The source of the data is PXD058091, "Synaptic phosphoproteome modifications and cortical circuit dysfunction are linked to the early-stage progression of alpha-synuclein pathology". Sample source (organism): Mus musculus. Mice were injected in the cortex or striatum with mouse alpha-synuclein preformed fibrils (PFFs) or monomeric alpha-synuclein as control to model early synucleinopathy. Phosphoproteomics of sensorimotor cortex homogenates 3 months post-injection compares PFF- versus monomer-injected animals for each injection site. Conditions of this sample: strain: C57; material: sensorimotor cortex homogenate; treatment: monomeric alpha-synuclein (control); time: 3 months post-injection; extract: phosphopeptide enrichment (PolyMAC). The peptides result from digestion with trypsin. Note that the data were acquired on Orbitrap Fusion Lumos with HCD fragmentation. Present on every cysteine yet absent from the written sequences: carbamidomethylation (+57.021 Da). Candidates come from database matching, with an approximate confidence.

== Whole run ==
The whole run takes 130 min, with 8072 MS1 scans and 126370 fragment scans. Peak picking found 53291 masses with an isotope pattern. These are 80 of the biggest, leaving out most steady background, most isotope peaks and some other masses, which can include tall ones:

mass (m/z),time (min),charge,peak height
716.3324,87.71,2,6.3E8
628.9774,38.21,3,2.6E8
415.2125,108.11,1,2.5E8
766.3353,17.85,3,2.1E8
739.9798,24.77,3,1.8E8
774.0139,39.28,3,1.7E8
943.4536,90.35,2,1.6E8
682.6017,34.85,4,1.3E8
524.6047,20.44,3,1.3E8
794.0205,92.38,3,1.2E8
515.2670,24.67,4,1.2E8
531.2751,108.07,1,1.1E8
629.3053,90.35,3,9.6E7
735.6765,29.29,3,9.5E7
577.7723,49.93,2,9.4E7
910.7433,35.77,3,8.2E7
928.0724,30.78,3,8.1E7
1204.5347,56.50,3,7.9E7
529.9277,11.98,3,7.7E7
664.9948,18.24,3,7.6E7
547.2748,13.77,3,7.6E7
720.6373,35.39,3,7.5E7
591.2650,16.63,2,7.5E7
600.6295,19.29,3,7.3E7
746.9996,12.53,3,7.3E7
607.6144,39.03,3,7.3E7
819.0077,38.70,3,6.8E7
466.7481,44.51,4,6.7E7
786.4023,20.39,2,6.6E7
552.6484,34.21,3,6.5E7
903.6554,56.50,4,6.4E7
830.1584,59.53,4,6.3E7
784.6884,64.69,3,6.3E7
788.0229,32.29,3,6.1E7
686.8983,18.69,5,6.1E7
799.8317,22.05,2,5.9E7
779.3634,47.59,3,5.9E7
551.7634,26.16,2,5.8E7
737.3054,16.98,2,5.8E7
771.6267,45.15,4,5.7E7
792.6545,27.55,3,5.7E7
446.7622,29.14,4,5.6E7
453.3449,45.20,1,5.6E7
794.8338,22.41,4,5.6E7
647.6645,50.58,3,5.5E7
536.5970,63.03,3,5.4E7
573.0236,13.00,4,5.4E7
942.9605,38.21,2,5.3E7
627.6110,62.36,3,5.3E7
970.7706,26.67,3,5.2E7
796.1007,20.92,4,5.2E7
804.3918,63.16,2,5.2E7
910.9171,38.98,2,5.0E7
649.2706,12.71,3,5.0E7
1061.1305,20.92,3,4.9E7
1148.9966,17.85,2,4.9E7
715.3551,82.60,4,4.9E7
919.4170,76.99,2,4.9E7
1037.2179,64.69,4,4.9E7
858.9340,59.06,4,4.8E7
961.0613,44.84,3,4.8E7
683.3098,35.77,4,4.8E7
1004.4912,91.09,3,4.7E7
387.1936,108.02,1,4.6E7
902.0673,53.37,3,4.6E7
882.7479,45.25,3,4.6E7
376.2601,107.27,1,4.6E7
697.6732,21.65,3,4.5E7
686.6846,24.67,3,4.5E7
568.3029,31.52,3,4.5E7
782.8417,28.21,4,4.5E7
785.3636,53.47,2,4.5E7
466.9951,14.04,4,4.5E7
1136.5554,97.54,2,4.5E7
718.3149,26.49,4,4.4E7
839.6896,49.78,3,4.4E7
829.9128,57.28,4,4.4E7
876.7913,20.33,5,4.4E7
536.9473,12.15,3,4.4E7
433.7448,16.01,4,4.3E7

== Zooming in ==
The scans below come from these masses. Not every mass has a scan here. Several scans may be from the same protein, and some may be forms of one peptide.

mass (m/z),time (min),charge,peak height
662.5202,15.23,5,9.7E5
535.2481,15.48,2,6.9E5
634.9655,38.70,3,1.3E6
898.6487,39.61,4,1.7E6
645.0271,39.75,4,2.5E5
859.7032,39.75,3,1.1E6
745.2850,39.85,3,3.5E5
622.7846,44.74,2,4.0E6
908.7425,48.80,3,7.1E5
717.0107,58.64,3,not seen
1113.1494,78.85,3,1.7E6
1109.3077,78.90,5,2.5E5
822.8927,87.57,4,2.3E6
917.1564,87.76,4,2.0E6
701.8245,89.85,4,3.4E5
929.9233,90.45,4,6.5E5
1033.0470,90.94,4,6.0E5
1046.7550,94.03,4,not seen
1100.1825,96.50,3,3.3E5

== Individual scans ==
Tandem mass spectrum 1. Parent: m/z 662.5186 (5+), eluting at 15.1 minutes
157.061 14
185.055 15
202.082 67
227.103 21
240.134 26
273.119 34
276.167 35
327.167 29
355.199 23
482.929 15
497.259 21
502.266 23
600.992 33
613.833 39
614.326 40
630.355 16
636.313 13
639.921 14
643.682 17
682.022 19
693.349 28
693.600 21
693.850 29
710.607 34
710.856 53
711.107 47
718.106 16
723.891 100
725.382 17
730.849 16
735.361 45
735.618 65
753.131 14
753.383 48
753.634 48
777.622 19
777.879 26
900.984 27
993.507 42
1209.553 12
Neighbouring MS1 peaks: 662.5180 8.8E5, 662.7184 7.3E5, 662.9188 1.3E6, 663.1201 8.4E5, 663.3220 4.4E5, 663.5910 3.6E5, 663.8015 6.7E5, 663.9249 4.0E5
Putative peptide: SNAVS[Phospho]PTRNEENGAPEKPVEKPHEKPETR at M+1
Assignment confidence: uncertain, 40%
Competing matches: SNAVSPT[Phospho]RNEEN[Deamidated]GAPEKPVEKPHEKPETR (uncertain, 40%); SNAVSPT[Phospho]RN[Deamidated]EENGAPEKPVEKPHEKPETR (outside chance, 5%)
Source protein: La-related protein 4 (Larp4, Q8BWW4)
Fragment matches under the best match: 723.891 (y12²⁺), 202.082 (b2), 993.507 (y8), 276.167 (y2), 273.119 (b3), 600.992 (y15³⁺), 900.984 (y15²⁺), 355.199 (PEK internal), 502.266 (y4), 497.259 (y8²⁺), 643.682 (y17³⁺), 630.355 (y5), 482.929 (y12³⁺), 185.055 (b2-NH3)

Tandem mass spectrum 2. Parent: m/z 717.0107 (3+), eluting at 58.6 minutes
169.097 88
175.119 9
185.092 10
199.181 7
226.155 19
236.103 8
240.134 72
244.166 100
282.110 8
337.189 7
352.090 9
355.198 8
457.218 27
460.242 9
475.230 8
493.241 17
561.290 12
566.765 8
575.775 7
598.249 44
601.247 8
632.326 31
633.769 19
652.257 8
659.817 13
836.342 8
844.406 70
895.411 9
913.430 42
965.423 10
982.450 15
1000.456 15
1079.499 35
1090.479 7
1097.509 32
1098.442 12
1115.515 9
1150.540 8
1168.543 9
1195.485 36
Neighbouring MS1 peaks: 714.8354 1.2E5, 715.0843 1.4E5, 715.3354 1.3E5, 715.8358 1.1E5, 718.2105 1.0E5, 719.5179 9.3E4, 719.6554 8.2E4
Putative peptide: T[Phospho]DGRTPQGPAAPATQTRTSR
Assignment confidence: outside chance, 15%
Competing matches: TDGRTPQGPAAPATQTRTS[Phospho]R (outside chance, 10%); TDGRT[Phospho]PQGPAAPATQTRTSR (outside chance, 10%); TDGRTPQGPAAPATQTRT[Phospho]SR (outside chance, 10%)
Too few site-determining ions to place the modification firmly.
Source protein: Uncharacterized protein (Q641N7), if the peptide is right
Fragment matches under the best match: 175.119 (y1), 836.342 (b7)

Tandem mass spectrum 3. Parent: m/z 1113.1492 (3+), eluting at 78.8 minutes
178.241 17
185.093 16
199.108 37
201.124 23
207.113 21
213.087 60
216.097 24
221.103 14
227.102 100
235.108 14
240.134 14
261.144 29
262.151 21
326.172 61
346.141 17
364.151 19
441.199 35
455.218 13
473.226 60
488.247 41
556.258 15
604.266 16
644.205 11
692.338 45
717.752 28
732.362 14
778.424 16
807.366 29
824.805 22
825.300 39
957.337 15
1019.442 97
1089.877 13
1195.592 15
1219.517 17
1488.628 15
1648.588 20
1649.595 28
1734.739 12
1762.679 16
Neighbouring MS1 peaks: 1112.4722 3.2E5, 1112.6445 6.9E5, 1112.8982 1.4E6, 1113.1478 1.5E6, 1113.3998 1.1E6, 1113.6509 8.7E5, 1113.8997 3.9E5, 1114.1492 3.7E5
Putative peptide: SQLQALHIGMDS[Phospho]SSIGSGPGDAEPDDGFPESR
Assignment confidence: outside chance, 30%
Competing matches: SQLQALHIGMDSSS[Phospho]IGSGPGDAEPDDGFPESR (outside chance, 25%); SQLQALHIGMDSS[Phospho]SIGSGPGDAEPDDGFPESR (outside chance, 20%); SQLQALHIGMDSSSIGS[Phospho]GPGDAEPDDGFPESR (outside chance, 15%)
Too few site-determining ions to place the modification firmly.
Source protein: Rho-associated protein kinase 2 (Rock2, P70336)
Fragment matches under the best match: 1019.442 (y9), 692.338 (y6), 488.247 (y4), 807.366 (y7), 216.097 (b2), 262.151 (y2), 1219.517 (y11), 778.424 (b7), 1488.628 (y14)

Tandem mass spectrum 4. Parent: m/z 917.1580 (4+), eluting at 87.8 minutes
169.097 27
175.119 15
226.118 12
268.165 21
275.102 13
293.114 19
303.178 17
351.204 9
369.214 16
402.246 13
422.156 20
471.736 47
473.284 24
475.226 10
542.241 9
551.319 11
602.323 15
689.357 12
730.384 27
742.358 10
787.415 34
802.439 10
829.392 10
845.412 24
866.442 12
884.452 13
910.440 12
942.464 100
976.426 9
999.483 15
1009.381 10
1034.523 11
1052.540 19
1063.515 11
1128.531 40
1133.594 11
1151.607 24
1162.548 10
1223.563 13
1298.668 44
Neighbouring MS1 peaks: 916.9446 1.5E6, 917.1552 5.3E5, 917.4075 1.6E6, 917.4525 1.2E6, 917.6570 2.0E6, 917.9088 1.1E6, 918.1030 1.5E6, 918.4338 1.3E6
Putative peptide: GPSPLVTMTPAVPAVT[Phospho]PVDEES[Phospho]SDGEPDQEAVQR
Assignment confidence: uncertain, 55%
Competing matches: GPSPLVTMTPAVPAVT[Phospho]PVDEESS[Phospho]DGEPDQEAVQR (outside chance, 25%); GPSPLVTMTPAVPAVTPVDEES[Phospho]S[Phospho]DGEPDQEAVQR (outside chance, 5%)
Too few site-determining ions to place the modification firmly.
Source protein: Serine/threonine-protein kinase SIK3 (Sik3, Q6P4S6)
Fragment matches under the best match: 942.464 (y8), 471.736 (y8²⁺), 1128.531 (y10), 169.097 (PA internal), 730.384 (y6), 473.284 (y4), 1151.607 (b12), 845.412 (y7), 268.165 (PAV internal), 1052.540 (b11), 303.178 (y2), 369.214 (TPAV internal), 175.119 (y1), 602.323 (y5), 884.452 (b9), 402.246 (y3), 866.442 (b9-H2O), 1133.594 (b12-H2O), 551.319 (b6)

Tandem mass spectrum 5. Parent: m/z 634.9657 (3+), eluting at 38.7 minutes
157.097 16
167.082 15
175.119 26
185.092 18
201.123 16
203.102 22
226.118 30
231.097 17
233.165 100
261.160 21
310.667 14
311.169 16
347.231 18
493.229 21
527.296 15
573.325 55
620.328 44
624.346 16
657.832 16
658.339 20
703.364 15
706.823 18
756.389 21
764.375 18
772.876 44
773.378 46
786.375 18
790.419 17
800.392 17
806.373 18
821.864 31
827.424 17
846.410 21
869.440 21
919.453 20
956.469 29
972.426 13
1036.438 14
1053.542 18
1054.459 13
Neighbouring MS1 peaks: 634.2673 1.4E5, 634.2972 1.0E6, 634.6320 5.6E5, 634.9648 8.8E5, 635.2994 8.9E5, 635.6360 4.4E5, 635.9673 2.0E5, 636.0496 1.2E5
Putative peptide: LFTETEKEANS[Phospho]PESLK
Assignment confidence: secure, 99%
Source protein: Synaptotagmin-4 (Syt4, P40749)
Fragment matches: 233.165 (a2), 573.325 (y5), 773.378 (y14-H3PO4²⁺ 13C), 772.876 (y14-H3PO4²⁺), 821.864 (y14²⁺), 956.469 (y9-H3PO4), 203.102 (TE-CO internal), 261.160 (b2), 756.389 (y7-H3PO4), 846.410 (y15-H3PO4²⁺), 658.339 (y12-H3PO4²⁺ 13C), 347.231 (y3), 706.823 (y12²⁺), 231.097 (TE internal), 827.424 (y8-H3PO4), 201.123 (SL internal), 657.832 (y12-H3PO4²⁺), 1036.438 (y9-H2O), 1054.459 (y9)

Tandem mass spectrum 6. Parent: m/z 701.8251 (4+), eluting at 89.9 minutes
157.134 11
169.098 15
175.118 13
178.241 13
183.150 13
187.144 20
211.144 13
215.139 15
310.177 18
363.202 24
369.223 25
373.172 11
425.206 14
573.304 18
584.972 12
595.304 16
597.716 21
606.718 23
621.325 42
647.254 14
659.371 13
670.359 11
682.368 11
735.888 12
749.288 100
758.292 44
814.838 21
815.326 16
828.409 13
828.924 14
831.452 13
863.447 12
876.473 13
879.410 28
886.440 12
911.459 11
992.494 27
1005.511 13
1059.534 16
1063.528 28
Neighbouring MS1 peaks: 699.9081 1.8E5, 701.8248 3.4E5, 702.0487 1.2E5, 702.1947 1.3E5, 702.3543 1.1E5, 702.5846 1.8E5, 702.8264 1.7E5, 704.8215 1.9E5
Putative peptide: EHS[Phospho]NEHVTESVADLLALEEPVDYK
Assignment confidence: uncertain, 50%
Competing matches: EHSNEHVTES[Phospho]VADLLALEEPVDYK (outside chance, 25%); EHSNEHVT[Phospho]ESVADLLALEEPVDYK (outside chance, 15%)
Too few site-determining ions to place the modification firmly.
Source protein: Sodium-dependent neutral amino acid transporter SLC6A17 (Slc6a17, Q8BJI1)
Fragment matches under the best match: 749.288 (b13-H2O²⁺), 758.292 (b13²⁺), 621.325 (y5), 1063.528 (y9), 879.410 (y7), 992.494 (y8), 606.718 (b10-H2O²⁺), 814.838 (b14²⁺), 310.177 (y2), 425.206 (y3), 373.172 (SVAD internal)

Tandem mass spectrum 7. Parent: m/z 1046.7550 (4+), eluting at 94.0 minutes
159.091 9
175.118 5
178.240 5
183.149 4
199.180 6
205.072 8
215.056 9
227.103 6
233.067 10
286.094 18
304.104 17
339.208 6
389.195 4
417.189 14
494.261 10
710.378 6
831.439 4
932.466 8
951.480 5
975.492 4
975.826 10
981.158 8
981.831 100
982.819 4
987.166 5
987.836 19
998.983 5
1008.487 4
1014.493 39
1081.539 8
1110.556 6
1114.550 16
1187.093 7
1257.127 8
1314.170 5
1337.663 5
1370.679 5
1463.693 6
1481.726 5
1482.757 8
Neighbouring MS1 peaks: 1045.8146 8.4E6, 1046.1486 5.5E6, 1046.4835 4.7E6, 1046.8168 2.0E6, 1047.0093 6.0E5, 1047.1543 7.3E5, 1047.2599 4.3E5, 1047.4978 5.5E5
Putative peptide: LLPEPLQASLWS[Phospho]PSAVCGMTTPPTSPGNVPADLSHPYSK at M+1
Assignment confidence: outside chance, 25%
Competing matches: LLPEPLQASLWSPSAVCGMTT[Phospho]PPTSPGNVPADLSHPYSK at M+1 (outside chance, 15%); LLPEPLQAS[Phospho]LWSPSAVCGMTTPPTSPGNVPADLSHPYSK at M+1 (outside chance, 5%); LLPEPLQASLWSPS[Phospho]AVCGMTTPPTSPGNVPADLSHPYSK at M+1 (outside chance, 5%)
Too few site-determining ions to place the modification firmly.
Source protein: Hamartin (Tsc1, Q9EP53), if the peptide is right
Fragment matches under the best match: 1114.550 (y10), 494.261 (y4), 159.091 (immonium W), 932.466 (y18²⁺), 199.180 (a2), 1481.726 (y14), 831.439 (y7)

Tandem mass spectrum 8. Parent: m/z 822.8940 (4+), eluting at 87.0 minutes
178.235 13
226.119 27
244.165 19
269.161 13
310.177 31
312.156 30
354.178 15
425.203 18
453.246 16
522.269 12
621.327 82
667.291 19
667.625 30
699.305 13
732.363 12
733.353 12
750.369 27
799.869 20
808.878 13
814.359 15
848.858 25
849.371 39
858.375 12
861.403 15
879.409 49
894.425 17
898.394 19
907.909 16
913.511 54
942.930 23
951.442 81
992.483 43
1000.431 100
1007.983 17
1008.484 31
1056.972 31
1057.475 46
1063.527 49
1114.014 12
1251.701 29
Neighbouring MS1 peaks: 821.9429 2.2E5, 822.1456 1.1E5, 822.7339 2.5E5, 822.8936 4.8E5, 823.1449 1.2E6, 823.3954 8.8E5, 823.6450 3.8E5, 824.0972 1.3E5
Putative peptide: VTQREHS[Phospho]NEHVTESVADLLALEEPVDYK
Assignment confidence: uncertain, 55%
Competing matches: VT[Phospho]QREHSNEHVTESVADLLALEEPVDYK (outside chance, 30%)
Too few site-determining ions to place the modification firmly.
Source protein: Sodium-dependent neutral amino acid transporter SLC6A17 (Slc6a17, Q8BJI1)
Fragment matches under the best match: 1000.431 (b17²⁺), 621.327 (y5), 951.442 (b17-H3PO4²⁺), 1063.527 (y9), 879.409 (y7), 1057.475 (b18²⁺ 13C), 992.483 (y8), 310.177 (y2), 1056.972 (b18²⁺), 1008.484 (b18-H3PO4²⁺ 13C), 667.625 (b17³⁺ 13C), 312.156 (b3-NH3), 750.369 (y6), 848.858 (b14-H2O²⁺), 942.930 (b16²⁺), 898.394 (b15-H2O²⁺), 667.291 (b17³⁺), 425.203 (y3), 1007.983 (b18-H3PO4²⁺), 861.403 (y7-H2O), 814.359 (b13²⁺), 699.305 (b11²⁺), 808.878 (b14-H3PO4²⁺), 733.353 (y6-NH3), 732.363 (y6-H2O)

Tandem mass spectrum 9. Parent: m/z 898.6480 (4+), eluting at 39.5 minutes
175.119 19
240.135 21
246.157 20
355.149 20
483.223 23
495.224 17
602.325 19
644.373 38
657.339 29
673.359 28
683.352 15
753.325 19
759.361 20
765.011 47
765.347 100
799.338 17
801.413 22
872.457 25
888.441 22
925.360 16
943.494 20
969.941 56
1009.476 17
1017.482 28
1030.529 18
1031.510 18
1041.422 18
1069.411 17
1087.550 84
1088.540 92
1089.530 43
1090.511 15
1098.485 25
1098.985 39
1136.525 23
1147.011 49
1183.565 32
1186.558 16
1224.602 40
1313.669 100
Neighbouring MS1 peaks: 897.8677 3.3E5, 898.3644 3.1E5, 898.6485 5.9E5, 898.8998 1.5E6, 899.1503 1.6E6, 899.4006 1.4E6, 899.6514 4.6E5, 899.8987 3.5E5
Putative peptide: GTPSGTPATS[Phospho]PPPAPPCPQDDCVHGSAAQASATAPR
Assignment confidence: outside chance, 35%
Competing matches: GTPSGT[Phospho]PATSPPPAPPCPQDDCVHGSAAQASATAPR (outside chance, 20%); GT[Phospho]PSGTPATSPPPAPPCPQDDCVHGSAAQASATAPR (outside chance, 20%); GTPS[Phospho]GTPATSPPPAPPCPQDDCVHGSAAQASATAPR (outside chance, 10%)
Too few site-determining ions to place the modification firmly.
Source protein: Hamartin (Tsc1, Q9EP53)
Fragment matches under the best match: 765.347 (y22³⁺ 13C), 1087.550 (y12), 969.941 (y19²⁺), 1147.011 (y22²⁺), 765.011 (y22³⁺), 1224.602 (y13), 1098.985 (y21²⁺ 13C), 673.359 (y7), 872.457 (y9), 1098.485 (y21²⁺), 483.223 (b6-H2O), 801.413 (y8), 943.494 (y10), 602.325 (y6), 175.119 (y1), 1030.529 (y11)

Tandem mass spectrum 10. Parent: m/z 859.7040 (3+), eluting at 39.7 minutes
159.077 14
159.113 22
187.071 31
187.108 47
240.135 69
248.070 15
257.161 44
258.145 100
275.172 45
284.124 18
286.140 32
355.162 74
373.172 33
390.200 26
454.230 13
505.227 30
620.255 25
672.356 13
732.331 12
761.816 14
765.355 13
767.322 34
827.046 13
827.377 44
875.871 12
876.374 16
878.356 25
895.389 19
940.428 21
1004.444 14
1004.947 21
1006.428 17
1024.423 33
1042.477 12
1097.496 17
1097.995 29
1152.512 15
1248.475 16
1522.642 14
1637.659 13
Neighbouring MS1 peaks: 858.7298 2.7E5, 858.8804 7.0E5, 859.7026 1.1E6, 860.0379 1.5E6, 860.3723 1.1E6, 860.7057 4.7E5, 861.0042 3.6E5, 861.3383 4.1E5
Putative peptide: ADVSVEKLDGES[Phospho]DKEQFDDDQK
Assignment confidence: secure, 99%
Source protein: Calmodulin-regulated spectrin-associated protein 2 (Camsap2, Q8C1B1)
Fragment matches: 258.145 (a3), 355.162 (b4-H2O), 187.108 (VS internal), 275.172 (y2), 257.161 (y2-H2O), 767.322 (y6), 1024.423 (y8), 373.172 (b4), 286.140 (b3), 187.071 (b2), 505.227 (y4), 1097.995 (y19-H3PO4²⁺ 13C), 390.200 (y3), 620.255 (y5), 878.356 (y7-NH3), 159.113 (VS-CO internal), 1004.947 (y17-H3PO4²⁺ 13C), 895.389 (y7), 1097.496 (y19-H3PO4²⁺), 876.374 (y15-H3PO4²⁺ 13C), 1152.512 (y9), 1004.444 (y17-H3PO4²⁺), 1522.642 (y13-H3PO4), 159.077 (a2), 761.816 (y13-H3PO4²⁺), 827.046 (p-H3PO4³⁺), 454.230 (b5-H2O), 1637.659 (y14-H3PO4), 875.871 (y15-H3PO4²⁺)

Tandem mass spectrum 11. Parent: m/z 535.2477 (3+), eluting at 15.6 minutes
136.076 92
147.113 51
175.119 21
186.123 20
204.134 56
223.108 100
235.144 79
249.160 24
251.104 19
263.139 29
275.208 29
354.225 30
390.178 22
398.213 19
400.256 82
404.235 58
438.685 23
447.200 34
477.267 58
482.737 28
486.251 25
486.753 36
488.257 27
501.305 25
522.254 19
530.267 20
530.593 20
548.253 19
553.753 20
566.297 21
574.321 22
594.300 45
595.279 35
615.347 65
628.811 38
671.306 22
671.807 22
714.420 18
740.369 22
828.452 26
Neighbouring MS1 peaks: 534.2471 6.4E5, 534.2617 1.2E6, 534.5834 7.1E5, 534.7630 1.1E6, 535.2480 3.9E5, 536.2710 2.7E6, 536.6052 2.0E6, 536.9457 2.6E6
Putative peptide: VYISS[Phospho]PHSSPAHNK
Assignment confidence: probable, 85%
Source protein: WD repeat-containing protein 11 (Wdr11, Q8K1X1)
Fragment matches: 136.076 (immonium Y), 235.144 (a2), 147.113 (y1), 263.139 (b2), 671.807 (y12²⁺ 13C), 671.306 (y12²⁺), 740.369 (y7), 566.297 (y5), 398.213 (y3), 522.254 (y10-H3PO4²⁺)

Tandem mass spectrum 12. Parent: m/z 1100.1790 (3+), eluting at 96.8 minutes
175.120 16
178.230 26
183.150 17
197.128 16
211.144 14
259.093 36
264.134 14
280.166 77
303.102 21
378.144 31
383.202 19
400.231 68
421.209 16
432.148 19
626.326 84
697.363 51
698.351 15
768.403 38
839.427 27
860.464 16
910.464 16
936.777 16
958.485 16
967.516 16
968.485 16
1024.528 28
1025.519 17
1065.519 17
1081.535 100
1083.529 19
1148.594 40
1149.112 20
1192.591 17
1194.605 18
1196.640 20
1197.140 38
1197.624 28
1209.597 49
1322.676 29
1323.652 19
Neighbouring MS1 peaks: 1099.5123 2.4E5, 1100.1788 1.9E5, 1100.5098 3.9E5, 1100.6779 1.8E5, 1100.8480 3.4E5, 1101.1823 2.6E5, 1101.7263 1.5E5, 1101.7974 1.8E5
Putative peptide: [Acetyl]-MEEPLS[Phospho]PPPESGLLS[Phospho]PLLQGGGAAAAPEPGAR
Assignment confidence: favoured, 75%
Competing matches: [Acetyl]-MEEPLS[Phospho]PPPES[Phospho]GLLSPLLQGGGAAAAPEPGAR (outside chance, 10%)
Too few site-determining ions to place the modification firmly.
Source protein: Inosine-5'-monophosphate dehydrogenase (Impdh1, F7DEU6)
Fragment matches under the best match: 1081.535 (y13), 626.326 (y6), 400.231 (y4), 697.363 (y7), 1209.597 (y14), 1197.140 (y26-H3PO4²⁺ 13C), 768.403 (y8), 259.093 (EE internal), 378.144 (PLS[Phospho] internal), 1322.676 (y15), 1024.528 (y12), 839.427 (y9), 303.102 (b2), 1196.640 (y26-H3PO4²⁺), 383.202 (y4-NH3), 432.148 (b3), 1192.591 (y14-NH3), 183.150 (PL-CO internal), 421.209 (PPPE internal), 910.464 (y10), 175.120 (y1), 211.144 (PL internal)

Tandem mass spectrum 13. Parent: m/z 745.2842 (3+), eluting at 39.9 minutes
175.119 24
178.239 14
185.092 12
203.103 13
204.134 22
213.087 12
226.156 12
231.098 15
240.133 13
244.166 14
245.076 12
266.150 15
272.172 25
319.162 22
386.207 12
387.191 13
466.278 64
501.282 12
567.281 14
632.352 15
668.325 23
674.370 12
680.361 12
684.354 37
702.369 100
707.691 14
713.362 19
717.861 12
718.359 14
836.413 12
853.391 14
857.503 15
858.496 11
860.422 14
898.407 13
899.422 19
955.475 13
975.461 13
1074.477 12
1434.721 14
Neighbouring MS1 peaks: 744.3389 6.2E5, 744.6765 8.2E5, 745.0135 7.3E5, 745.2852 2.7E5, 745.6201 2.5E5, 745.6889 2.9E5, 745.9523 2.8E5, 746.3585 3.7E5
Putative peptide: LTS[Phospho]IGS[Phospho]DEDEETETYQEK
Assignment confidence: outside chance, 20%
Competing matches: LT[Phospho]S[Phospho]IGSDEDEETETYQEK (outside chance, 15%); LT[Phospho]SIGS[Phospho]DEDEETETYQEK (outside chance, 15%)
Too few site-determining ions to place the modification firmly.
Source protein: Solute carrier family 12 member 6 (Slc12a6, Q924N4), if the peptide is right
Fragment matches under the best match: 668.325 (y5), 567.281 (y4), 898.407 (y7), 387.191 (y3-NH3), 386.207 (y3-H2O)

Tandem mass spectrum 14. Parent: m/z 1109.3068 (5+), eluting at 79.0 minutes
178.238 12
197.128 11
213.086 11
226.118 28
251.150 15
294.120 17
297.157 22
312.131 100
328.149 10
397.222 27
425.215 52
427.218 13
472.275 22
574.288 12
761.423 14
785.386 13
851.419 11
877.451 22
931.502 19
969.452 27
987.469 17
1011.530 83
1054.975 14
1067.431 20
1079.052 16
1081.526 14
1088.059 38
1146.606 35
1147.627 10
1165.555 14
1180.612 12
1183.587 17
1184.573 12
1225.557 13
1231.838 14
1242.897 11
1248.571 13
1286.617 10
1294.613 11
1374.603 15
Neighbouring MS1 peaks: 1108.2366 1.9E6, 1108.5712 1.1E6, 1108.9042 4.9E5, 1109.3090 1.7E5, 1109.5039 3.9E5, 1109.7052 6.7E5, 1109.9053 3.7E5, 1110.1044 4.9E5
Putative peptide: no peptide assigned

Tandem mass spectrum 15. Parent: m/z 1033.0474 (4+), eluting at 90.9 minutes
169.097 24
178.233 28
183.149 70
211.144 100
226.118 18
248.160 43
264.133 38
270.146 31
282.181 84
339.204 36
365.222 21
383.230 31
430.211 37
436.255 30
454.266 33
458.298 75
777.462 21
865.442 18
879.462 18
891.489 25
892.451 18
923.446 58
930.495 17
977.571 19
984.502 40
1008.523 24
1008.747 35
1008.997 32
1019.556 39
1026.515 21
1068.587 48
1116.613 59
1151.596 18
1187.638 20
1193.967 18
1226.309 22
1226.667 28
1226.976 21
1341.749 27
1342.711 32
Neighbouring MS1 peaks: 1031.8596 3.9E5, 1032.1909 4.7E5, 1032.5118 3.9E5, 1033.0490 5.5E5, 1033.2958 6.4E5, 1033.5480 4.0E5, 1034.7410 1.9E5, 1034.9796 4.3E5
Putative peptide: TAPLAPLQNGPSLASKPSS[Phospho]PPPPQQFVVQHSLFATPITK
Assignment confidence: uncertain, 45%
Competing matches: TAPLAPLQNGPS[Phospho]LASKPSSPPPPQQFVVQHSLFATPITK (outside chance, 20%); TAPLAPLQNGPSLAS[Phospho]KPSSPPPPQQFVVQHSLFATPITK (outside chance, 15%); TAPLAPLQNGPSLASKPS[Phospho]SPPPPQQFVVQHSLFATPITK (outside chance, 10%)
Too few site-determining ions to place the modification firmly.
Source protein: Myocardin-related transcription factor B (Mrtfb, P59759)
Fragment matches under the best match: 282.181 (APL internal), 458.298 (y4), 1116.613 (y20²⁺), 248.160 (y2), 1019.556 (y18²⁺), 339.204 (PLQ internal), 454.266 (b5), 383.230 (b4), 270.146 (b3), 436.255 (b5-H2O), 1341.749 (y12), 365.222 (b4-H2O), 777.462 (y7), 977.571 (y9)

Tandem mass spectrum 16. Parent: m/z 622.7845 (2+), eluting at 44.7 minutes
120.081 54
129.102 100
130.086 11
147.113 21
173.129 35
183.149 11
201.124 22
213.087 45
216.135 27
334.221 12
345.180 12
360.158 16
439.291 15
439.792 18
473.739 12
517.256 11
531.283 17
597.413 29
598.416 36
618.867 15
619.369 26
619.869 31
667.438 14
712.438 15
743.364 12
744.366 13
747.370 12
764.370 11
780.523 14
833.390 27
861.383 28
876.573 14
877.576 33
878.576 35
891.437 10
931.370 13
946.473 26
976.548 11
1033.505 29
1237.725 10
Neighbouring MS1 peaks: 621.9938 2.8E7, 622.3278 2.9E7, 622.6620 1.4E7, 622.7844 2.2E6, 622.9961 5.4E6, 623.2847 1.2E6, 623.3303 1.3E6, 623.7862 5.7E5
Putative peptide: LSLS[Phospho]TNCIEK
Assignment confidence: secure, 98%
Source protein: Dynein axonemal light chain 1 (Dnal1, Q05A62)
Fragment matches: 129.102 (y1-H2O), 173.129 (a2), 1033.505 (y9-H3PO4), 833.390 (y7-H3PO4), 946.473 (y8-H3PO4), 201.124 (b2), 147.113 (y1), 931.370 (y7), 473.739 (y8-H3PO4²⁺), 764.370 (y6), 517.256 (y9-H3PO4²⁺), 130.086 (y1-NH3)

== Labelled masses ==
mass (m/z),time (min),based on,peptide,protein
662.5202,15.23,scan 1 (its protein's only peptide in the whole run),SNAVS[Phospho]PTRNEENGAPEKPVEKPHEKPETR at M+1 (modification uncertain),Larp4 (rests on one peptide)
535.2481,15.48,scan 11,VYISS[Phospho]PHSSPAHNK,Wdr11
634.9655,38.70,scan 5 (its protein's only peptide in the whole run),LFTETEKEANS[Phospho]PESLK,Syt4 (rests on one peptide)
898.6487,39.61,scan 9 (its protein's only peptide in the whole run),GTPSGTPATS[Phospho]PPPAPPCPQDDCVHGSAAQASATAPR (site uncertain),Tsc1 (rests on one peptide)
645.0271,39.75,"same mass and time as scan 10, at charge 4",ADVSVEKLDGES[Phospho]DKEQFDDDQK,Camsap2
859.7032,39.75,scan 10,ADVSVEKLDGES[Phospho]DKEQFDDDQK,Camsap2
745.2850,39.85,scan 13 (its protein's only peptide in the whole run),LTS[Phospho]IGS[Phospho]DEDEETETYQEK (only a guess),"Slc12a6, if the peptide is right (rests on one peptide)"
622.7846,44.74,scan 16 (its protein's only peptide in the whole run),LSLS[Phospho]TNCIEK,Dnal1 (rests on one peptide)
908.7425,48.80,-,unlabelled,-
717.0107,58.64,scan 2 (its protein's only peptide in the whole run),T[Phospho]DGRTPQGPAAPATQTRTSR (only a guess),"Uncharacterized protein (Q641N7), if the peptide is right (rests on one peptide)"
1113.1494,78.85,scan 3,SQLQALHIGMDS[Phospho]SSIGSGPGDAEPDDGFPESR (site uncertain),Rock2
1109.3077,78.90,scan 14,unlabelled,-
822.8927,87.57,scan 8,VTQREHS[Phospho]NEHVTESVADLLALEEPVDYK (site uncertain),Slc6a17
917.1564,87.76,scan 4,GPSPLVTMTPAVPAVT[Phospho]PVDEES[Phospho]SDGEPDQEAVQR (site uncertain),Sik3
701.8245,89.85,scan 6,EHS[Phospho]NEHVTESVADLLALEEPVDYK (site uncertain),Slc6a17
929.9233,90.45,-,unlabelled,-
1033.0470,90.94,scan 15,TAPLAPLQNGPSLASKPSS[Phospho]PPPPQQFVVQHSLFATPITK (site uncertain),Mrtfb
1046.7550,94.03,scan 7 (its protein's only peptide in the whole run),LLPEPLQASLWS[Phospho]PSAVCGMTTPPTSPGNVPADLSHPYSK at M+1 (only a guess),"Tsc1, if the peptide is right (rests on one peptide)"
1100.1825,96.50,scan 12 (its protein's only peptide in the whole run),[Acetyl]-MEEPLS[Phospho]PPPESGLLS[Phospho]PLLQGGGAAAAPEPGAR (site uncertain),Impdh1 (rests on one peptide)

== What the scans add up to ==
- Scans 6 and 8: 2 peptides of Sodium-dependent neutral amino acid transporter SLC6A17 (Slc6a17, Q8BJI1). These scans cover residues 7-34 of its 727 residues.